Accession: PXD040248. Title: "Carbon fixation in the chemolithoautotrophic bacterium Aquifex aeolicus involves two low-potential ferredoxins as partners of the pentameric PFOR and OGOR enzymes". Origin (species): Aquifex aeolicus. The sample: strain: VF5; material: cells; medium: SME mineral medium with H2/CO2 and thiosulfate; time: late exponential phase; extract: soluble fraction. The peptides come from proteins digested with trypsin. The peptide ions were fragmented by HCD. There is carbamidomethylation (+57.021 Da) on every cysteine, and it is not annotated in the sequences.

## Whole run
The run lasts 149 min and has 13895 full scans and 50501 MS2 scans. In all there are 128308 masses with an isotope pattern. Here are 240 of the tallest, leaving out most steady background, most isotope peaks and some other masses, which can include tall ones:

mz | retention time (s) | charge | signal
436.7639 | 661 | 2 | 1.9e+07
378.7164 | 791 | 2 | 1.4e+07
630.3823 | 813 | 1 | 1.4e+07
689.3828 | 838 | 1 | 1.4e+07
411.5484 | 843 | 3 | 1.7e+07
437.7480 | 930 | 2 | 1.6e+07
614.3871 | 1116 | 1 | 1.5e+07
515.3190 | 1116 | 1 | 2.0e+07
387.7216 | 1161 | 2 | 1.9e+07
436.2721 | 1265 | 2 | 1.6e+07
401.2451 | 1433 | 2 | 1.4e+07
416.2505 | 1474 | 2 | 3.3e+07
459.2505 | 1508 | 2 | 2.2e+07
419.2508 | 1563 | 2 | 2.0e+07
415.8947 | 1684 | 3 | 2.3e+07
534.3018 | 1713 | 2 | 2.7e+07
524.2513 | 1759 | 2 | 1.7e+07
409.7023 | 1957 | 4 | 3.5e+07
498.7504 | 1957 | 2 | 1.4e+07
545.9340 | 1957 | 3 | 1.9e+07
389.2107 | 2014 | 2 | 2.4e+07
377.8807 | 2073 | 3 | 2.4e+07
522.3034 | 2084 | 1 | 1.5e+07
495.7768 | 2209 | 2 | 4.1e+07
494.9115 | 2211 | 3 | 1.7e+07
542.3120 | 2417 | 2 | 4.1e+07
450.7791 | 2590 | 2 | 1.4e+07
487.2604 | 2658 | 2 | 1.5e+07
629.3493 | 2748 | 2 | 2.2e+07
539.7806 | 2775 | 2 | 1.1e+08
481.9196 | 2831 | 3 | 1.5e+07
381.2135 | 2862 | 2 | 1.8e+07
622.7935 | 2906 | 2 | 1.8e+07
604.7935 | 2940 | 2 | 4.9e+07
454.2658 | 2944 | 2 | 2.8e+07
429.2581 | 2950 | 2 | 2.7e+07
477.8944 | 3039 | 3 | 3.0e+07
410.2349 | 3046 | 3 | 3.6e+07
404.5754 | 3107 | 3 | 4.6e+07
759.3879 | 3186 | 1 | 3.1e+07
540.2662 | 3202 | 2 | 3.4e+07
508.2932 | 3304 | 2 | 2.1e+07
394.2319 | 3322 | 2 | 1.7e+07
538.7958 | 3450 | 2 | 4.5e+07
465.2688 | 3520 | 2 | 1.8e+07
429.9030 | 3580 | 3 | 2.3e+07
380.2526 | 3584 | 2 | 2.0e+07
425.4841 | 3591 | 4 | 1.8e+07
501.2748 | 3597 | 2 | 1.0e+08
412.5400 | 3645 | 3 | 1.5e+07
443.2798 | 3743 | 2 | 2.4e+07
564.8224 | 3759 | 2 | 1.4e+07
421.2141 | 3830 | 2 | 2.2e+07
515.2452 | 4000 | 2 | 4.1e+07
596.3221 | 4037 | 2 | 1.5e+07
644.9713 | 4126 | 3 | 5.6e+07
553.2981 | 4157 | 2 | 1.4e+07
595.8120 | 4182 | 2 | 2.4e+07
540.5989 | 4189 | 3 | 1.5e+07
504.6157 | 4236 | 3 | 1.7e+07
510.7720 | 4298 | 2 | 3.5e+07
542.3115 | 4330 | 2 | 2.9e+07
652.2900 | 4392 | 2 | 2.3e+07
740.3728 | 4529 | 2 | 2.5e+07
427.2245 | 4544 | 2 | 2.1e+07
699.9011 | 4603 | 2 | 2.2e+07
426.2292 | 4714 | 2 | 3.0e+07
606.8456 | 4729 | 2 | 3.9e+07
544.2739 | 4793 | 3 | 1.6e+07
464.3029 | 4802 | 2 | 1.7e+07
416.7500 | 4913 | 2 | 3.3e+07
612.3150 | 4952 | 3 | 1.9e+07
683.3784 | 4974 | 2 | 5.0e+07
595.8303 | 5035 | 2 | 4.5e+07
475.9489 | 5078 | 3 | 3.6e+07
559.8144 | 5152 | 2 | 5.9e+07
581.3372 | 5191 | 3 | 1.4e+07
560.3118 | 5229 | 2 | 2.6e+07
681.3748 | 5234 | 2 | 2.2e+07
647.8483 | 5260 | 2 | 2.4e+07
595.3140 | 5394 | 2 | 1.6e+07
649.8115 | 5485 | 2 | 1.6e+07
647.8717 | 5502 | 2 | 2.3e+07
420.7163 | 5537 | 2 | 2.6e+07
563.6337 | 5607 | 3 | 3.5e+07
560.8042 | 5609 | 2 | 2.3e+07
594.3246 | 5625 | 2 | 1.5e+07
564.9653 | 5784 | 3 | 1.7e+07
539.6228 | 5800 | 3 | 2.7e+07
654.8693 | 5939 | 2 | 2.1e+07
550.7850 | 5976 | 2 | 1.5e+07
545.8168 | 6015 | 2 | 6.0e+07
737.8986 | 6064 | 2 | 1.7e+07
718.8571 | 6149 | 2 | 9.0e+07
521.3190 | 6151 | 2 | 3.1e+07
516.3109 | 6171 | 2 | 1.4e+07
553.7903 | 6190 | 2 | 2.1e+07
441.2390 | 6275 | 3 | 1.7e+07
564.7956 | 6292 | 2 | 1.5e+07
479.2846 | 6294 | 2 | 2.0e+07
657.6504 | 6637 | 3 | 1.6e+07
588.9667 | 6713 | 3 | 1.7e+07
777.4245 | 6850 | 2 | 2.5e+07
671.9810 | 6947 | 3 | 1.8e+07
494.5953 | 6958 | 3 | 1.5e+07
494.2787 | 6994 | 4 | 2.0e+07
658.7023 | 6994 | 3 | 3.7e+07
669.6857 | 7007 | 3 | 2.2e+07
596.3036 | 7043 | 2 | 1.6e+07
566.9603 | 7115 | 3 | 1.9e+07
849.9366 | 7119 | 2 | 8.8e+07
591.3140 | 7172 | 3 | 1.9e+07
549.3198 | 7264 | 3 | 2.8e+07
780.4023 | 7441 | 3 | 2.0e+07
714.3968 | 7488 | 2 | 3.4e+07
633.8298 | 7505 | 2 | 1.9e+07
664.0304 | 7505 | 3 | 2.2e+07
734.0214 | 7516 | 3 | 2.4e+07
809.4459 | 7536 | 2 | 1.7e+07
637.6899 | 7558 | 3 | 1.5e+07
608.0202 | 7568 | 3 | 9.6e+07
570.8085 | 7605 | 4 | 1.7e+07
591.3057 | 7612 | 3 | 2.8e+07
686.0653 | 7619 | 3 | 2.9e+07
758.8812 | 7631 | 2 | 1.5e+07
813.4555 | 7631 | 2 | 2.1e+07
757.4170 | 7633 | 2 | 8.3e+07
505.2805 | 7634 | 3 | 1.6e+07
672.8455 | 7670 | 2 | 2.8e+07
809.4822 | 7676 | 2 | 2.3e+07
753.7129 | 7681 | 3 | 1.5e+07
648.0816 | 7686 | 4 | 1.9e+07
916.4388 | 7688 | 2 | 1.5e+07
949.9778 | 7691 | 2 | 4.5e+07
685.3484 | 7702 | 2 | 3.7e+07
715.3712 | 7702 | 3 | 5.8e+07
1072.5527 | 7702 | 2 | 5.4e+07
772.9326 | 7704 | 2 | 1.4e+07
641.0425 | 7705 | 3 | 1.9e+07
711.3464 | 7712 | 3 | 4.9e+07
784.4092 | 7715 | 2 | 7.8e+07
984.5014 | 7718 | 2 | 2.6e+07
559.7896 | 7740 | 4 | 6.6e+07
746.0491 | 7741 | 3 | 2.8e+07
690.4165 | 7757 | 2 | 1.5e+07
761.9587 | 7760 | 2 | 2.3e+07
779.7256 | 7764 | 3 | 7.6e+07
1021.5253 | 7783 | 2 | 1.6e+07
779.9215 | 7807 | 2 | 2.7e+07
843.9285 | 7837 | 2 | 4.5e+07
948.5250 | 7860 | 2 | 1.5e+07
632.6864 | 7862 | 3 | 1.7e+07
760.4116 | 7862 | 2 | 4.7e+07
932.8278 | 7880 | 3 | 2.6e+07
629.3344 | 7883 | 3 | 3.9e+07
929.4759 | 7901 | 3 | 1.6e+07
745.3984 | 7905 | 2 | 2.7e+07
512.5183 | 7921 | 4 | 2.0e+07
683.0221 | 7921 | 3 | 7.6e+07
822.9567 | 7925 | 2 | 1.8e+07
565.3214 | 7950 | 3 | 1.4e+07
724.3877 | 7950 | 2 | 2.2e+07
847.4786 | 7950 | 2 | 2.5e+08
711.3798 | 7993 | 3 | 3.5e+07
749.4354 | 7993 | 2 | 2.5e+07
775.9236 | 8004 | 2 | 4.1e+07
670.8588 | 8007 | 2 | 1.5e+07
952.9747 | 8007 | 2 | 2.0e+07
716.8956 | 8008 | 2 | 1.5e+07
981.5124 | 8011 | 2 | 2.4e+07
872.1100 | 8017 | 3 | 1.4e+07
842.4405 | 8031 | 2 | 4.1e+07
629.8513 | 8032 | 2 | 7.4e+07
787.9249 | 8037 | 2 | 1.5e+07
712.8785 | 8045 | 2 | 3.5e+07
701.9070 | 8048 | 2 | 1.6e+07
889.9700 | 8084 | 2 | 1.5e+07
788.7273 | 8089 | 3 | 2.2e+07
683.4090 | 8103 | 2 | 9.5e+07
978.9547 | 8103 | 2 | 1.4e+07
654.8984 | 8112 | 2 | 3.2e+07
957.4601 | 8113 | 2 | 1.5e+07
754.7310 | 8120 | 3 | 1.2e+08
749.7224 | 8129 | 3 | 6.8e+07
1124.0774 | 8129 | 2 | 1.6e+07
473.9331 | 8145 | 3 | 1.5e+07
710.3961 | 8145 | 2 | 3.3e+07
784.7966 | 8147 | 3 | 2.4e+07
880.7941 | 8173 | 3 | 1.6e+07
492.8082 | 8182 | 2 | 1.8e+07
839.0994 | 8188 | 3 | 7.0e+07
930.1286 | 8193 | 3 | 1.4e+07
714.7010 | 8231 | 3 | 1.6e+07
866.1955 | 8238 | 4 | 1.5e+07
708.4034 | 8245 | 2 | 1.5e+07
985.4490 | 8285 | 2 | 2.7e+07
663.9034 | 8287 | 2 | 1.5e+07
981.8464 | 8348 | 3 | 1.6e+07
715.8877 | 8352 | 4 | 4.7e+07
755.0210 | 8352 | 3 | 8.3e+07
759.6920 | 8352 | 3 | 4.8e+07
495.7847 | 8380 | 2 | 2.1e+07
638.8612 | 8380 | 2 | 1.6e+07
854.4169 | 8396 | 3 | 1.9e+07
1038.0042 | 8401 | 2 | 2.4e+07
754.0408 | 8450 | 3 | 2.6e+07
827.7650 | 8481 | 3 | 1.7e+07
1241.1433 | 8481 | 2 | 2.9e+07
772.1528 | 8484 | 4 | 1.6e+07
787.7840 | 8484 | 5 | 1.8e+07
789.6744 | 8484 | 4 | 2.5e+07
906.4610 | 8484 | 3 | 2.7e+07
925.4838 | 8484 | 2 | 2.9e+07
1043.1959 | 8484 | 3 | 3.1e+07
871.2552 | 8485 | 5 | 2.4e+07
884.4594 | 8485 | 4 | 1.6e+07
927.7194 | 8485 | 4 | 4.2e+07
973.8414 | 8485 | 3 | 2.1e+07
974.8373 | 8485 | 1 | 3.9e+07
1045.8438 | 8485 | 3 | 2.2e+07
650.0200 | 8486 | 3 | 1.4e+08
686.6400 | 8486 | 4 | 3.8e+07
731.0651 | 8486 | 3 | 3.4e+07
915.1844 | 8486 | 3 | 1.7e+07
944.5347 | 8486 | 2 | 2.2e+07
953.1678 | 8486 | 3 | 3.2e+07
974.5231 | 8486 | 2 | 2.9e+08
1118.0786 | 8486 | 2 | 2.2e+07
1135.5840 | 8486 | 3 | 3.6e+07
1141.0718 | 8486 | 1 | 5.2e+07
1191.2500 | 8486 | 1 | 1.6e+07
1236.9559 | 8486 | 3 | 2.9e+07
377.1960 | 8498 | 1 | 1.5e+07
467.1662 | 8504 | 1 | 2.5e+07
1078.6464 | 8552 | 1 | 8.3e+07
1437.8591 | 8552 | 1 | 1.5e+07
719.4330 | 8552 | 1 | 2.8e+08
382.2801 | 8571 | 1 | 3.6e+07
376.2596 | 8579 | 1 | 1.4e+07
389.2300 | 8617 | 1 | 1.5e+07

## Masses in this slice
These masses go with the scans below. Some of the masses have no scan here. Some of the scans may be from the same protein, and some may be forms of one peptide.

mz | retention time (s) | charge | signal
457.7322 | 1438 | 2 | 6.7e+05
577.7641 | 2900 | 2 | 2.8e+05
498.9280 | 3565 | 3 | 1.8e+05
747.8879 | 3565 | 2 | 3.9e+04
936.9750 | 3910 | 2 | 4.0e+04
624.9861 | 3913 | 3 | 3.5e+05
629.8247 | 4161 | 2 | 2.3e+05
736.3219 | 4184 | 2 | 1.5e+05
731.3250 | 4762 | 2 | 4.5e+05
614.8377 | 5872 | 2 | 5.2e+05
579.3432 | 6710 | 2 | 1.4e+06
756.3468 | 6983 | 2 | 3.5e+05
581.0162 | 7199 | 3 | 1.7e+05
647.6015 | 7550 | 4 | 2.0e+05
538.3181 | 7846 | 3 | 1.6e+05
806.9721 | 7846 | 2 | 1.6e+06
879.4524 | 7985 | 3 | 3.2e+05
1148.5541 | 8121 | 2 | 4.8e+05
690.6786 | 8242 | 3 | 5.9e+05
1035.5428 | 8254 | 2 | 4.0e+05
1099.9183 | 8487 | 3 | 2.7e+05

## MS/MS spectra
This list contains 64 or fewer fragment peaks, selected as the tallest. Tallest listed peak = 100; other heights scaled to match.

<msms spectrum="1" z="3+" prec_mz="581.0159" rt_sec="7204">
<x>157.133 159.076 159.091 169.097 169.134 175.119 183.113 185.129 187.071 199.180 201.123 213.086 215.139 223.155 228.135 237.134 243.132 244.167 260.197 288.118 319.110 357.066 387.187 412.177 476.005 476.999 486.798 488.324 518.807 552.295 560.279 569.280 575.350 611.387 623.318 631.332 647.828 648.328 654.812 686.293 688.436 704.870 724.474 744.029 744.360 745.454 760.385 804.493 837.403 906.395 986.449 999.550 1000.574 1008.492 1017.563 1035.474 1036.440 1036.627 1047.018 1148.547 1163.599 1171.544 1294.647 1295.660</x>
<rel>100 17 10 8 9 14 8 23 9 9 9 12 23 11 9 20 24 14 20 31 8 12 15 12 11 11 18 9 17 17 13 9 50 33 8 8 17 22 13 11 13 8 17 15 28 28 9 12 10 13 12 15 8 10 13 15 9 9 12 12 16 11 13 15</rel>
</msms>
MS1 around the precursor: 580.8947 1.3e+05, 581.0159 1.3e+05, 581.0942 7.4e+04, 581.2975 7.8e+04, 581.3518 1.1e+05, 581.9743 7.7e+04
What each peak is:
- y1 +R, 175.12
- y4 +SLL, 488.32
- y5 +S, 575.35
- y6 +L, 688.44
- y7 +G, 745.45
- y11, 1017.56
- b6, 611.39
- b7 +I, 724.47
- y11-H2O, 999.55
Plausible peptides:
- KVNVVAIGGGTGLSSLLR (prob. 90%)
Protein: Putative gluconeogenesis factor (aq_778, O66974)

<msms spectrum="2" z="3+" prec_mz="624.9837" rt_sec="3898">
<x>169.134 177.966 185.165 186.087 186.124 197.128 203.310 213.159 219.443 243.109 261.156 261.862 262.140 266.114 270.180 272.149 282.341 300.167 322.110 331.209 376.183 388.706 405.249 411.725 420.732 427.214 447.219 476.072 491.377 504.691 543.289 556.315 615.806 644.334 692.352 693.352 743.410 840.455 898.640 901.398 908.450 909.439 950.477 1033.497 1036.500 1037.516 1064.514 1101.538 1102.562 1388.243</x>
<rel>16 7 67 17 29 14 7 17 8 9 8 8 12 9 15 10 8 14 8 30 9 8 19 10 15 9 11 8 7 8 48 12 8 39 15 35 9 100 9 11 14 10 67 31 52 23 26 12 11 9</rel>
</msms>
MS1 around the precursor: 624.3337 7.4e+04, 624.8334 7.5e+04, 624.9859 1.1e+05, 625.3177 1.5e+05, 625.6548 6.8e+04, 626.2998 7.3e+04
What each peak is:
- y3 +VGR, 331.21
- y5 +PD, 543.29
- y5^2, 272.15
- y6 +T, 644.33
- y7 +V, 743.41
- y8 +P, 840.46
- y8^2, 420.73
- b3 +KYL, 405.25
- b6^2 +EQN, 388.71
- b8 +QE, 1033.50
- y8-H2O^2, 411.73
Plausible peptides:
- KYLEQNQEPVTPDVGR (prob. 90%)
Protein: Putative gluconeogenesis factor (aq_778, O66974)

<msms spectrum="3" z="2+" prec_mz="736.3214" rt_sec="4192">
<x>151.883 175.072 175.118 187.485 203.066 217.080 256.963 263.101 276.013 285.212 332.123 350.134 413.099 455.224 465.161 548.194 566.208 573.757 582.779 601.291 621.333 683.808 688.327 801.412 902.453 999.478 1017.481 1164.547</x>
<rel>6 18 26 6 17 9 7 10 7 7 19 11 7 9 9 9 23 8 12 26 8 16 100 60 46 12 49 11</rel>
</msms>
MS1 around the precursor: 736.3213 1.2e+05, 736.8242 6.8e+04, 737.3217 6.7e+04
What each peak is: none made
Plausible peptides: unidentified

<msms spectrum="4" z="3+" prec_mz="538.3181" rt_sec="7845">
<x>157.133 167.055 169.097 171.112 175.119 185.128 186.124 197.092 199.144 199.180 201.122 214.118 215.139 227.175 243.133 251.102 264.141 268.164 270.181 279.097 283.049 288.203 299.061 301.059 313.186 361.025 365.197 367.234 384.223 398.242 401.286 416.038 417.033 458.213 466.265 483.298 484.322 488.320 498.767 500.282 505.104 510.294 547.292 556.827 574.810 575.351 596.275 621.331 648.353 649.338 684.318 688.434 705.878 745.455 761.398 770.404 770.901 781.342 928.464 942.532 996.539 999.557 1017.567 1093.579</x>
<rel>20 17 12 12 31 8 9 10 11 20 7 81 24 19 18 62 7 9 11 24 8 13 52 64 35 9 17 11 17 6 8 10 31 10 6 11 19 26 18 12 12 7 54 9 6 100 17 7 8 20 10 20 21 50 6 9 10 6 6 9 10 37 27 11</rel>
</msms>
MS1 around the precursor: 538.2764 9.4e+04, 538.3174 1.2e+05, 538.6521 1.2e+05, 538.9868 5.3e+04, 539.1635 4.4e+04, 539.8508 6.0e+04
Against scan 1, this peptide measures about 128.09 Da lighter. Recurring here: scan 1's y1, y4, y5, y6, y7 and y11.
What each peak is:
- y1 +R, 175.12
- y2 +L, 288.20
- y3 +L, 401.29
- y4 +S, 488.32
- y5 +S, 575.35
- y6 +L, 688.43
- y7 +G, 745.46
- y11, 1017.57
- b2 +VN, 214.12
- b3 +V, 313.19
- y10-H2O, 942.53
- y11-H2O, 999.56
- y11-H2O^2, 500.28
- y12-H2O^2, 556.83
- b2-NH3, 197.09
- b5-NH3, 466.27
- a2, 186.12
- int VVA, 270.18
- int NVVA, 384.22
Plausible peptides:
- VNVVAIGGGTGLSSLLR (prob. 99%)
Protein: Putative gluconeogenesis factor (aq_778, O66974)

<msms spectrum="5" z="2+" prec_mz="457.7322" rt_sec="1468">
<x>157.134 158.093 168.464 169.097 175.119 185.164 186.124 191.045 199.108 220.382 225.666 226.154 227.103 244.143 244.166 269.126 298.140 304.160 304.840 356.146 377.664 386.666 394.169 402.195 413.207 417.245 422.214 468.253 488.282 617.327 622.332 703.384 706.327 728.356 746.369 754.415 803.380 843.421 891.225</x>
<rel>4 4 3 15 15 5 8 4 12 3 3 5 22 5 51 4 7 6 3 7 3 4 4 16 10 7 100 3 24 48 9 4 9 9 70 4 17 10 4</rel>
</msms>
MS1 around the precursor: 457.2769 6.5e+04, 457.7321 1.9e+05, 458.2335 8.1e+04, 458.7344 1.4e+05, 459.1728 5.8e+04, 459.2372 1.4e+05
What each peak is:
- y1 +R, 175.12
- y2 +E, 304.16
- y3 +I, 417.25
- y4 +A, 488.28
- y5 +E, 617.33
- y6 +E, 746.37
- y7 +P, 843.42
- y7^2, 422.21
- b2 +AP, 169.10
- b3 +E, 298.14
- y1-NH3, 158.09
- y6-H2O, 728.36
- y7-H2O^2, 413.21
- int PE-CO, 199.11
- int PE, 227.10
- int PEE, 356.15
Plausible peptides:
- APEEAIER (prob. 99%)
Protein: Putative gluconeogenesis factor (aq_778, O66974)

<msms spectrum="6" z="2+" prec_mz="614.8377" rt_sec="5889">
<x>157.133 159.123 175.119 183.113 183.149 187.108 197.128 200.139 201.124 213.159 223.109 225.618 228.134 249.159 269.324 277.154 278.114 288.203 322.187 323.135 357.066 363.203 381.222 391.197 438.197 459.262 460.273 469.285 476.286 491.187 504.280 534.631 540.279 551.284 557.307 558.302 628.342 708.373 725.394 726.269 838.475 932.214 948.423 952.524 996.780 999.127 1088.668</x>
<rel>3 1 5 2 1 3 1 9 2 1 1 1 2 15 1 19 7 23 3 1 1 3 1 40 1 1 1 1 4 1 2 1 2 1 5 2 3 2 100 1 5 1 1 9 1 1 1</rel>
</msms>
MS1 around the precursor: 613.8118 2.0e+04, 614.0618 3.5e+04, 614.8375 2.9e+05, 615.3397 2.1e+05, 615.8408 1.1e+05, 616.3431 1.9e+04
What each peak is:
- y1 +R, 175.12
- y2 +I, 288.20
- y5 +PGD, 557.31
- y6 +A, 628.34
- y7 +P, 725.39
- y7^2, 363.20
- y8 +I, 838.48
- y9 +N, 952.52
- y10^2 +Y, 558.30
- b2 +IY, 277.15
- b3 +N, 391.20
- b4 +I, 504.28
- y5-NH3, 540.28
- y7-NH3, 708.37
- a2, 249.16
- a4, 476.29
- int NI-CO, 200.14
- int NI, 228.13
- int YN, 278.11
- int PAPGD, 438.20
- int PAPGDI, 551.28
Plausible peptides:
- IYNIPAPGDIR (prob. 99%)
Protein: Putative gluconeogenesis factor (aq_778, O66974)

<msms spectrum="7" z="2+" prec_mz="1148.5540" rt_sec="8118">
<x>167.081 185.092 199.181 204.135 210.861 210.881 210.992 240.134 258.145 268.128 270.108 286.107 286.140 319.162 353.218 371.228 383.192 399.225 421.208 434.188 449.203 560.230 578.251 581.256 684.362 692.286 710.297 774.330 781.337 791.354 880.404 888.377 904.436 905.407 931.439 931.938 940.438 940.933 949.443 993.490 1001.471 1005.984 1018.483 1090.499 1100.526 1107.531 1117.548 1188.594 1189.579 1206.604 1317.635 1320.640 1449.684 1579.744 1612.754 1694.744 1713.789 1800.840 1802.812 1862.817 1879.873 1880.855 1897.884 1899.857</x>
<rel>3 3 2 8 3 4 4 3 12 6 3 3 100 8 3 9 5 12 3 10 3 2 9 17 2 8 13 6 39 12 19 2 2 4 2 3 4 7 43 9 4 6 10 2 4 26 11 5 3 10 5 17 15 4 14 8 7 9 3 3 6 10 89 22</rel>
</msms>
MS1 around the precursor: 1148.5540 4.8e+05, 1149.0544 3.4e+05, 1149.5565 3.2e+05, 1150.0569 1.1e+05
What each peak is:
- y2 +GK, 204.14
- y3 +D, 319.16
- y4 +D, 434.19
- y5 +F, 581.26
- y6 +E, 710.30
- y7 +A, 781.34
- y8 +V, 880.40
- y9 +L, 993.49
- y10 +N, 1107.53
- y11 +V, 1206.60
- y12 +N, 1320.64
- y13 +E, 1449.68
- y14 +Y, 1612.75
- y15 +T, 1713.79
- y16 +S, 1800.84
- y17 +P, 1897.88
- y17^2, 949.44
- y18^2 +I, 1005.98
- b3 +GDI, 286.14
- b4 +I, 399.23
- b7 +PST, 684.36
- b10 +YEN, 1090.50
- b11 +V, 1189.58
- y6-H2O, 692.29
- y11-H2O, 1188.59
- y17-H2O, 1879.87
- y17-NH3, 1880.86
- y17-H2O^2, 940.44
- y17-NH3^2, 940.93
- b3-H2O, 268.13
- a3, 258.15
- a4, 371.23
- int PS-H2O, 167.08
- int PS, 185.09
- int PSTY, 449.20
Plausible peptides:
- GDIIPSTYENVNLVAEFDDGK (prob. 99%)
Protein: Putative gluconeogenesis factor (aq_778, O66974)

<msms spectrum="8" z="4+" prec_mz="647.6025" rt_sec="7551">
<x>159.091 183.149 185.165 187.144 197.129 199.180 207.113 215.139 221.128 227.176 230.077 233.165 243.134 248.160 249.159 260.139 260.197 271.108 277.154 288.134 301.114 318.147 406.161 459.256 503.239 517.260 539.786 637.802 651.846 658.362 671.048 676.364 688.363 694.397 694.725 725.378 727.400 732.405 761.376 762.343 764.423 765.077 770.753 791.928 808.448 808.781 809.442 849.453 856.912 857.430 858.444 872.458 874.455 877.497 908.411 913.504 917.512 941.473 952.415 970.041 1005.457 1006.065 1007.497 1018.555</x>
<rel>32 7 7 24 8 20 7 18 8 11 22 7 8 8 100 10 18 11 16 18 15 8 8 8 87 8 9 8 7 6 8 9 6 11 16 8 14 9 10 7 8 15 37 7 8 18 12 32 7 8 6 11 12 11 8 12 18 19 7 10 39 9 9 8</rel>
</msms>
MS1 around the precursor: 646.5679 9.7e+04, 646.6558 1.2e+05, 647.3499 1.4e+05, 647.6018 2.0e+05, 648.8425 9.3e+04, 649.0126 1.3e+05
What each peak is: none made
Plausible peptides: no peptide assigned

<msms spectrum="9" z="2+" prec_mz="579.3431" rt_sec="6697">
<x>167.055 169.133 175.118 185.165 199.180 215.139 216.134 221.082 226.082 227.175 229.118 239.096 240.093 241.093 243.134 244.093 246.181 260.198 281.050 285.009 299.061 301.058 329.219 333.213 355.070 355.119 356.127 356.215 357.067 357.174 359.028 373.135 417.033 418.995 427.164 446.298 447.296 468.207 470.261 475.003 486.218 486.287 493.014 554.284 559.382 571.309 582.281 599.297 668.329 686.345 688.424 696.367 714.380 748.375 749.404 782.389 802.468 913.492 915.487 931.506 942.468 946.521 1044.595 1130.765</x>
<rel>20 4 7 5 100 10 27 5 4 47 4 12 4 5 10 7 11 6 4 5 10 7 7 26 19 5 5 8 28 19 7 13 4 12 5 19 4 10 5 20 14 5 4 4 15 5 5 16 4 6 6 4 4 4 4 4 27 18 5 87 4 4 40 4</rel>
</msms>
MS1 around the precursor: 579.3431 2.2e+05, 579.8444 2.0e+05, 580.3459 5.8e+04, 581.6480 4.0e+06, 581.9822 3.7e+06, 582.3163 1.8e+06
What each peak is:
- y2 +KV, 246.18
- y3 +S, 333.21
- y4 +L, 446.30
- y5 +L, 559.38
- y6 +E, 688.42
- y7 +N, 802.47
- y8 +E, 931.51
- y9 +L, 1044.60
- b2 +IL, 227.18
- b3 +E, 356.22
- b4 +N, 470.26
- b5 +E, 599.30
- y8-H2O, 913.49
- b5-NH3, 582.28
- a2, 199.18
- a5, 571.31
- int LE-CO, 215.14
- int SK, 216.13
- int EN-H2O, 226.08
- int LE, 243.13
- int EN, 244.09
- int LSK, 329.22
- int LEN, 357.17
- int ENE, 373.14
- int LENE, 486.22
Plausible peptides:
- ILENELLSKV (prob. 99%)
Protein: Putative gluconeogenesis factor (aq_778, O66974)

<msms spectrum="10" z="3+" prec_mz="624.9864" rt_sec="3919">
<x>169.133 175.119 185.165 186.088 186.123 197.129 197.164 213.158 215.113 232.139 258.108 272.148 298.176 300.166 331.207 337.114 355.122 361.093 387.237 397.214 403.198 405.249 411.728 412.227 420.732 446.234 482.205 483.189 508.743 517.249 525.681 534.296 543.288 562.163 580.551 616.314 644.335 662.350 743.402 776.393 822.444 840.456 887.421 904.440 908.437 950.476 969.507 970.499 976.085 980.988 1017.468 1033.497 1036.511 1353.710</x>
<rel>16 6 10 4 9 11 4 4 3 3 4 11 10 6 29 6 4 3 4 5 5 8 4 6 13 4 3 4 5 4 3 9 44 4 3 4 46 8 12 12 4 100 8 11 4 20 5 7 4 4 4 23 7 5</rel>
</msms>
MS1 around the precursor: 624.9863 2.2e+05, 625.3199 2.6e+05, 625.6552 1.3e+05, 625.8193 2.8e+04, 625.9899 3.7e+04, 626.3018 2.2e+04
The same precursor as scan 2 and at about the same time. Recurring here: scan 2's b8, y3, y5, y5^2, y6, y7, y8 and y8^2.
What each peak is:
- y1 +R, 175.12
- y2 +G, 232.14
- y3 +V, 331.21
- y4 +D, 446.23
- y5 +P, 543.29
- y5^2, 272.15
- y6 +T, 644.34
- y7 +V, 743.40
- y8 +P, 840.46
- y8^2, 420.73
- y9 +E, 969.51
- b3 +KYL, 405.25
- b4 +E, 534.30
- b5 +Q, 662.35
- b6 +N, 776.39
- b8 +QE, 1033.50
- b8^2, 517.25
- y2-NH3, 215.11
- y8-H2O, 822.44
- y8-H2O^2, 411.73
- b3-H2O, 387.24
- b7-NH3, 887.42
- int PV-CO, 169.13
- int PV, 197.13
- int EQ, 258.11
- int PVT, 298.18
Plausible peptides:
- KYLEQNQEPVTPDVGR (prob. 99%)
Protein: Putative gluconeogenesis factor (aq_778, O66974)

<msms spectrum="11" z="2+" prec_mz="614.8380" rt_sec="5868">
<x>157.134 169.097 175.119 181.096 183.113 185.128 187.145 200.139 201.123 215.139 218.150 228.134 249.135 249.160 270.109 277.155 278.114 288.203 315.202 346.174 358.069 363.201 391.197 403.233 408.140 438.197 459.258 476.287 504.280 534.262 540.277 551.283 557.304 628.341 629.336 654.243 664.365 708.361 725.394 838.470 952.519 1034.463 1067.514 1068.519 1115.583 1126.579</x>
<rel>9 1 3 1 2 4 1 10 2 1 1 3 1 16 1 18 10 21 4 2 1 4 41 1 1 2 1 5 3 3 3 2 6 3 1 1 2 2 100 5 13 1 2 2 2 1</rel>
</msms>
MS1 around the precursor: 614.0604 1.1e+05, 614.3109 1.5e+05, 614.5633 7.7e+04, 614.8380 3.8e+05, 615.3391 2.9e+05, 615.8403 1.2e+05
Same precursor as scan 6 and at about the same time. The peaks in common include scan 6's y1, y2, y5, y6, y7, y7^2, y8 and y9.
What each peak is:
- y1 +R, 175.12
- y2 +I, 288.20
- y3 +D, 403.23
- y5 +PG, 557.30
- y6 +A, 628.34
- y7 +P, 725.39
- y7^2, 363.20
- y8 +I, 838.47
- y9 +N, 952.52
- y10 +Y, 1115.58
- b2 +IY, 277.16
- b3 +N, 391.20
- b4 +I, 504.28
- y5-NH3, 540.28
- y7-NH3, 708.36
- a2, 249.16
- a4, 476.29
- int PA, 169.10
- int NI-CO, 200.14
- int NI, 228.13
- int PGD, 270.11
- int YN, 278.11
- int PAPGD, 438.20
- int PAPGDI, 551.28
Plausible peptides:
- IYNIPAPGDIR (prob. 99%)
Protein: Putative gluconeogenesis factor (aq_778, O66974)

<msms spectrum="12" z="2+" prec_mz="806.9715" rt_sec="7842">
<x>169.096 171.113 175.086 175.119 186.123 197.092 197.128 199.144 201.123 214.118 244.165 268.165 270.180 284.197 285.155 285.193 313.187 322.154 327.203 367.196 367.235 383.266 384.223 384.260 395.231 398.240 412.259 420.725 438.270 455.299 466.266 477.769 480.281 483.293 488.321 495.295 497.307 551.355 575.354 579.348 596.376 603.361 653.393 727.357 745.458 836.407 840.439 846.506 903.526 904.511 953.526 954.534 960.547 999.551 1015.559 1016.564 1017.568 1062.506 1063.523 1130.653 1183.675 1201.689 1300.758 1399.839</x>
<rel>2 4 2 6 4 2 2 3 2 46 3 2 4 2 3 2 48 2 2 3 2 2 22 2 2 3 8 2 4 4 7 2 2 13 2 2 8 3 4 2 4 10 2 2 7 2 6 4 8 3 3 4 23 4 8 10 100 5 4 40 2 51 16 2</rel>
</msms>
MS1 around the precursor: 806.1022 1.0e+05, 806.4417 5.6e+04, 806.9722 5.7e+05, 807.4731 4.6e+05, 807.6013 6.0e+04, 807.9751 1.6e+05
Same neutral mass as scan 4, in a different charge state and at about the same time. Recurring here: that scan's b2, b3, y1, y4, y5, y7 and y11.
What each peak is:
- y1 +R, 175.12
- y4 +SLL, 488.32
- y5 +S, 575.35
- y7 +GL, 745.46
- y8 +T, 846.51
- y9 +G, 903.53
- y10 +G, 960.55
- y11 +G, 1017.57
- y12 +I, 1130.65
- y13 +A, 1201.69
- y14 +V, 1300.76
- y15 +V, 1399.84
- b2 +VN, 214.12
- b3 +V, 313.19
- b4 +V, 412.26
- b5 +A, 483.29
- b6 +I, 596.38
- b7 +G, 653.39
- y3-NH3, 384.26
- y11-H2O, 999.55
- y13-H2O, 1183.68
- b2-NH3, 197.09
- b4-NH3, 395.23
- b5-NH3, 466.27
- b6-NH3, 579.35
- a2, 186.12
- a3, 285.19
- a5, 455.30
- int VA, 171.11
- int VV, 199.14
- int LS, 201.12
- int VVA, 270.18
- int VAI, 284.20
- int IGGG, 285.16
- int VVAI, 383.27
- int NVVA, 384.22
Plausible peptides:
- VNVVAIGGGTGLSSLLR (prob. 99%)
Protein: Putative gluconeogenesis factor (aq_778, O66974)

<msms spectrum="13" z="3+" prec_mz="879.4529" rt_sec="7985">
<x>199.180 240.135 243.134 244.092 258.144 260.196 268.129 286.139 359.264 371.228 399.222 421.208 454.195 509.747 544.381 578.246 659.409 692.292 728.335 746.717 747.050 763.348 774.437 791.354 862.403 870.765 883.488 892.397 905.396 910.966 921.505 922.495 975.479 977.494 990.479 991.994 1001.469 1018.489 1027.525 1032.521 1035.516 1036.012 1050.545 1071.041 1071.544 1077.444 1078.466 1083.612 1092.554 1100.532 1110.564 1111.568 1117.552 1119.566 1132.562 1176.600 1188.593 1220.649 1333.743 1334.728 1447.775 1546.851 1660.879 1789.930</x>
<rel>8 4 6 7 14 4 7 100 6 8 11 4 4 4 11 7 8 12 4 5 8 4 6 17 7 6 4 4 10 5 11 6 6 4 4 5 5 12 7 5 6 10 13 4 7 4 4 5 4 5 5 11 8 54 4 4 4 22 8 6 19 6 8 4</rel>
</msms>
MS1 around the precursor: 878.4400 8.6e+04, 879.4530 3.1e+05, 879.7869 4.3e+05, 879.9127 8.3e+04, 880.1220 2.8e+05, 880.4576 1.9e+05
Compared with scan 7, the neutral mass is about 340.24 Da heavier. The peaks in common include scan 7's b3 and b4. Moved by the same mass: that scan's y2 to 544.38 (y5 here), y3 to 659.41 (y6 here), y4 to 774.44 (y7 here), y5 to 921.51 (y8 here), y6 to 1050.55 (y9 here).
What each peak is:
- y2 +IK, 260.20
- y3 +V, 359.26
- y5 +GK, 544.38
- y6 +D, 659.41
- y7 +D, 774.44
- y8 +F, 921.51
- y9 +E, 1050.55
- y11 +VA, 1220.65
- y12 +L, 1333.74
- y13 +N, 1447.78
- y14 +V, 1546.85
- y15 +N, 1660.88
- y16 +E, 1789.93
- y18^2 +TY, 1027.53
- y19^2 +S, 1071.04
- y20^2 +P, 1119.57
- b3 +GDI, 286.14
- b4 +I, 399.22
- y20-H2O^2, 1110.56
- b3-H2O, 268.13
- a3, 258.14
- a4, 371.23
- int EN, 244.09
- int PSTYE, 578.25
- int PSTYEN, 692.29
- y19^2 13C, 1071.54
Plausible peptides:
- GDIIPSTYENVNLVAEFDDGKVIK (prob. 99%)
Protein: Putative gluconeogenesis factor (aq_778, O66974)

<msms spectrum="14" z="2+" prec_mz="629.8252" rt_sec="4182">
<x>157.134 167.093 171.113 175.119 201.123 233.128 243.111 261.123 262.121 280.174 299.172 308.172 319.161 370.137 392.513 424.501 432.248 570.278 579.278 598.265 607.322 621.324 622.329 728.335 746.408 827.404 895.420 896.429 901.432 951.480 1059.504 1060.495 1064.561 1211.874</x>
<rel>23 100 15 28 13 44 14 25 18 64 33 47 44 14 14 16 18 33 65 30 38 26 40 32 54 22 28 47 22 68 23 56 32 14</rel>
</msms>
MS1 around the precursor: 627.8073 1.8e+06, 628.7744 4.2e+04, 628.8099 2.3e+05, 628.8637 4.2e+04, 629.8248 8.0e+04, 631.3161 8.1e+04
What each peak is: none made
Plausible peptides: no peptide assigned

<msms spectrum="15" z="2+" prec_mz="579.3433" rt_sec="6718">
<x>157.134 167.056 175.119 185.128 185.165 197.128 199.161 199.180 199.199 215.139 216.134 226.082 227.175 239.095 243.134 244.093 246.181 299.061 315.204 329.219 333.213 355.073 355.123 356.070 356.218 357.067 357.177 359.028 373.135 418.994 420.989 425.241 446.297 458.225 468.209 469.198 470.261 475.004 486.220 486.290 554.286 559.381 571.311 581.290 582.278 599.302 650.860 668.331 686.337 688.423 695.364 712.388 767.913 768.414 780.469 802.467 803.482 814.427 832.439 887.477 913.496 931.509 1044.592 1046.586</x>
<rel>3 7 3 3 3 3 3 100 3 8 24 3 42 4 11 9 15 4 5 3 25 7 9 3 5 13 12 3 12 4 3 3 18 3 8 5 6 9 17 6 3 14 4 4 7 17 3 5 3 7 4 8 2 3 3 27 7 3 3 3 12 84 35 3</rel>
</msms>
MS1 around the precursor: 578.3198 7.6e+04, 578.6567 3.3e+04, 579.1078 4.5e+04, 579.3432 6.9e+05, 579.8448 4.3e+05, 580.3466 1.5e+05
Same precursor as scan 9 and at about the same time. Recurring here: that scan's y2, y3, y4, y5, y6, y7, y8 and y9.
What each peak is:
- y2 +KV, 246.18
- y3 +S, 333.21
- y4 +L, 446.30
- y5 +L, 559.38
- y6 +E, 688.42
- y7 +N, 802.47
- y8 +E, 931.51
- y9 +L, 1044.59
- b2 +IL, 227.18
- b3 +E, 356.22
- b4 +N, 470.26
- b5 +E, 599.30
- b6 +L, 712.39
- y3-H2O, 315.20
- y8-H2O, 913.50
- b5-H2O, 581.29
- b5-NH3, 582.28
- b6-NH3, 695.36
- a2, 199.18
- a5, 571.31
- int LE-CO, 215.14
- int SK, 216.13
- int EN-H2O, 226.08
- int LE, 243.13
- int EN, 244.09
- int LSK, 329.22
- int ENE-H2O, 355.12
- int LEN, 357.18
- int ENE, 373.14
- int LENE, 486.22
Plausible peptides:
- ILENELLSKV (prob. 99%)
Protein: Putative gluconeogenesis factor (aq_778, O66974)

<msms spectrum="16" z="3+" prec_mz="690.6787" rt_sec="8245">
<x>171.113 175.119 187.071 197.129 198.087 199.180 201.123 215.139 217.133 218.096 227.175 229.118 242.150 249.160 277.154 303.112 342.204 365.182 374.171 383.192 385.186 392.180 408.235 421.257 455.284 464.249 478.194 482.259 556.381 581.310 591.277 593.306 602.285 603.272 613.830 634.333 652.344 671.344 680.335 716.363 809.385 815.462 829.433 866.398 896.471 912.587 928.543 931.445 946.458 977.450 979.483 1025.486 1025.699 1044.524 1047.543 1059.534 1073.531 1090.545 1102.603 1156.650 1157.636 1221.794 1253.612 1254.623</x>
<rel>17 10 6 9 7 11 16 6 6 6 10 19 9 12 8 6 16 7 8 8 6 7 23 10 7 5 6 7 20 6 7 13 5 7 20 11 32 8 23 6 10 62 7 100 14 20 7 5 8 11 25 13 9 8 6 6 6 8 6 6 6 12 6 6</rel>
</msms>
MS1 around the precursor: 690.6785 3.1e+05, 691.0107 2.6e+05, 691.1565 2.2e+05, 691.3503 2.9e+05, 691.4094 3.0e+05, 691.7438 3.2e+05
What each peak is:
- y1 +R, 175.12
- y3 +FV, 421.26
- y5 +GD, 593.31
- y6 +S, 680.34
- y7 +E, 809.39
- y8 +G, 866.40
- y9 +I, 979.48
- b2 +EG, 187.07
- b9, 977.45
- b10 +L, 1090.55
- b4-H2O, 383.19
- b5-H2O, 482.26
- b7-H2O, 716.36
- b10-NH3, 1073.53
- int YAEN, 478.19
Plausible peptides:
- EGITVYAENLIGESGDFVR with an M+1 precursor (prob. 99%)
Protein: Putative gluconeogenesis factor (aq_778, O66974)

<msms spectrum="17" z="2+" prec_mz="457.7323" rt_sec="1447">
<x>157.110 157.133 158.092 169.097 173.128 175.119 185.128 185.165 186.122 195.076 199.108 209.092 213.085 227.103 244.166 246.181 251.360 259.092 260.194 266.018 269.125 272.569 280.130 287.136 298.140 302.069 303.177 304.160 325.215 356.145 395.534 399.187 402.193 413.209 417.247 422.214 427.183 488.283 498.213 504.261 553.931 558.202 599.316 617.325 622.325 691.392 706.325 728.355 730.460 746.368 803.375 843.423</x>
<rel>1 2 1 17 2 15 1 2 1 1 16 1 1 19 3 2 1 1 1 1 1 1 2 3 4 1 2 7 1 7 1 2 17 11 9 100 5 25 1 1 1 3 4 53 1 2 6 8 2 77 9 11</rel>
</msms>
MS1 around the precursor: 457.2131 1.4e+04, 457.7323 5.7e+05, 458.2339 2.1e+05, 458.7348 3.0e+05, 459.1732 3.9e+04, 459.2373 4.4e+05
Same precursor as scan 5 and at about the same time. Shared peaks include scan 5's y1, y2, y3, y4, y5, y6, y7 and y7^2.
What each peak is:
- y1 +R, 175.12
- y2 +E, 304.16
- y3 +I, 417.25
- y4 +A, 488.28
- y5 +E, 617.33
- y6 +E, 746.37
- y7 +P, 843.42
- y7^2, 422.21
- b2 +AP, 169.10
- b3 +E, 298.14
- b4 +E, 427.18
- y1-H2O, 157.11
- y1-NH3, 158.09
- y2-NH3, 287.14
- y5-H2O, 599.32
- y6-H2O, 728.36
- y7-H2O^2, 413.21
- b3-H2O, 280.13
- a4, 399.19
- int AI-CO, 157.13
- int AI, 185.13
- int PE-CO, 199.11
- int PE-H2O, 209.09
- int PE, 227.10
- int EE, 259.09
- int PEE, 356.15
Plausible peptides:
- APEEAIER (prob. 99%)
Protein: Putative gluconeogenesis factor (aq_778, O66974)

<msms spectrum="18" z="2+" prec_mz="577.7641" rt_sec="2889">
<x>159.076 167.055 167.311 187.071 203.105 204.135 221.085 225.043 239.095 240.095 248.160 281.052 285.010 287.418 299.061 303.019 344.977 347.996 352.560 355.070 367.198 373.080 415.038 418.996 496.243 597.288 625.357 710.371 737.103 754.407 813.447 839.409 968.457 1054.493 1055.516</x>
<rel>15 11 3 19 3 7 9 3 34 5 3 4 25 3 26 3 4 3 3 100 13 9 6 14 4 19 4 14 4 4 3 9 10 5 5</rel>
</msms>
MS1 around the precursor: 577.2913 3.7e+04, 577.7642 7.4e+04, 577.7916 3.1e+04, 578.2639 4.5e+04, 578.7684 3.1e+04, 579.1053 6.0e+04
What each peak is:
- y2 +GK, 204.14
- y3 +Y, 367.20
- y4 +E, 496.24
- y5 +T, 597.29
- y6 +I, 710.37
- y7 +E, 839.41
- y8 +E, 968.46
- b2 +GE, 187.07
- a2, 159.08
Plausible peptides:
- GEEEITEYGK (prob. 99%)
Protein: Putative gluconeogenesis factor (aq_778, O66974)

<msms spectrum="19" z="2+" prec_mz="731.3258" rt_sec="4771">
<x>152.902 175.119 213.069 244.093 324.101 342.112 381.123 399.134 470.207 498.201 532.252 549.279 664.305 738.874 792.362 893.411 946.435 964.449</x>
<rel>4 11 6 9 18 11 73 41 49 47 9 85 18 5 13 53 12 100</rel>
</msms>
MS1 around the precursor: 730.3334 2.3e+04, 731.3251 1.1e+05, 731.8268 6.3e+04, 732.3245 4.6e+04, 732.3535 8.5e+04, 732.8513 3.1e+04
What each peak is: none made
Plausible peptides: none found

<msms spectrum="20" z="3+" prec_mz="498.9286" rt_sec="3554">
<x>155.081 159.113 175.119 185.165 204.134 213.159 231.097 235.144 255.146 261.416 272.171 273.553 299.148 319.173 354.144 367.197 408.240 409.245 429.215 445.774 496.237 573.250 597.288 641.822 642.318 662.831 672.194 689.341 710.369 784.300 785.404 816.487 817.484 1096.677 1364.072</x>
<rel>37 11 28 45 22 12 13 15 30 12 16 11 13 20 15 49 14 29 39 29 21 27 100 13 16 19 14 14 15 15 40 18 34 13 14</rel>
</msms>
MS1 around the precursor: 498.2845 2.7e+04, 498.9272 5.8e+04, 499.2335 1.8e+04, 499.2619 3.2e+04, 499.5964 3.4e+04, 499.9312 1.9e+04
Relative to scan 18, the neutral mass is about 340.25 Da heavier. Shared peaks include that scan's y2, y3, y4, y5 and y6.
What each peak is:
- y2 +GK, 204.13
- y3 +Y, 367.20
- y4 +E, 496.24
- y5 +T, 597.29
- y5^2, 299.15
- y6 +I, 710.37
- b2 +VI, 213.16
- b7, 785.40
- y12-H2O^2, 689.34
- a2, 185.17
- int TE, 231.10
Plausible peptides:
- VIKGEEEITEYGK (prob. 99%)
Protein: Putative gluconeogenesis factor (aq_778, O66974)

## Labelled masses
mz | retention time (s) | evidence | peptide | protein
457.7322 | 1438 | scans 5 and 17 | APEEAIER | aq_778
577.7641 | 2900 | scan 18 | GEEEITEYGK | aq_778
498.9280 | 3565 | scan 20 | VIKGEEEITEYGK | aq_778
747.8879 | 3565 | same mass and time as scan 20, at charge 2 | VIKGEEEITEYGK | aq_778
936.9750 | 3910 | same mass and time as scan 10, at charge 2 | KYLEQNQEPVTPDVGR | aq_778
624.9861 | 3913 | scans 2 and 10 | KYLEQNQEPVTPDVGR | aq_778
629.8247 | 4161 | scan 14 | no label | -
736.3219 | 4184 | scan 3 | no label | -
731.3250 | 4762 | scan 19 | no label | -
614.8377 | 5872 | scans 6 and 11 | IYNIPAPGDIR | aq_778
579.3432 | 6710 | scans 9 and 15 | ILENELLSKV | aq_778
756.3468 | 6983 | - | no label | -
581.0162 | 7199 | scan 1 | KVNVVAIGGGTGLSSLLR | aq_778
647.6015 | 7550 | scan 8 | no label | -
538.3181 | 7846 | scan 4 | VNVVAIGGGTGLSSLLR | aq_778
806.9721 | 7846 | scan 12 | VNVVAIGGGTGLSSLLR | aq_778
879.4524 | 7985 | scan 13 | GDIIPSTYENVNLVAEFDDGKVIK | aq_778
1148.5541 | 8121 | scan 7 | GDIIPSTYENVNLVAEFDDGK | aq_778
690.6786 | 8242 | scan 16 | EGITVYAENLIGESGDFVR with an M+1 precursor | aq_778
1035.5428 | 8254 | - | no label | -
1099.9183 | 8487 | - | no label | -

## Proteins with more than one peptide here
- Scans 1, 2, 4, 5, 6, 7, 9, 10, 11, 12, 13, 15, 16, 17, 18 and 20: 11 peptides of Putative gluconeogenesis factor (aq_778, O66974). These scans cover residues 3-20, 52-62, 123-156, 173-180, 269-284, 288-306 and 319-328 of its 328 residues.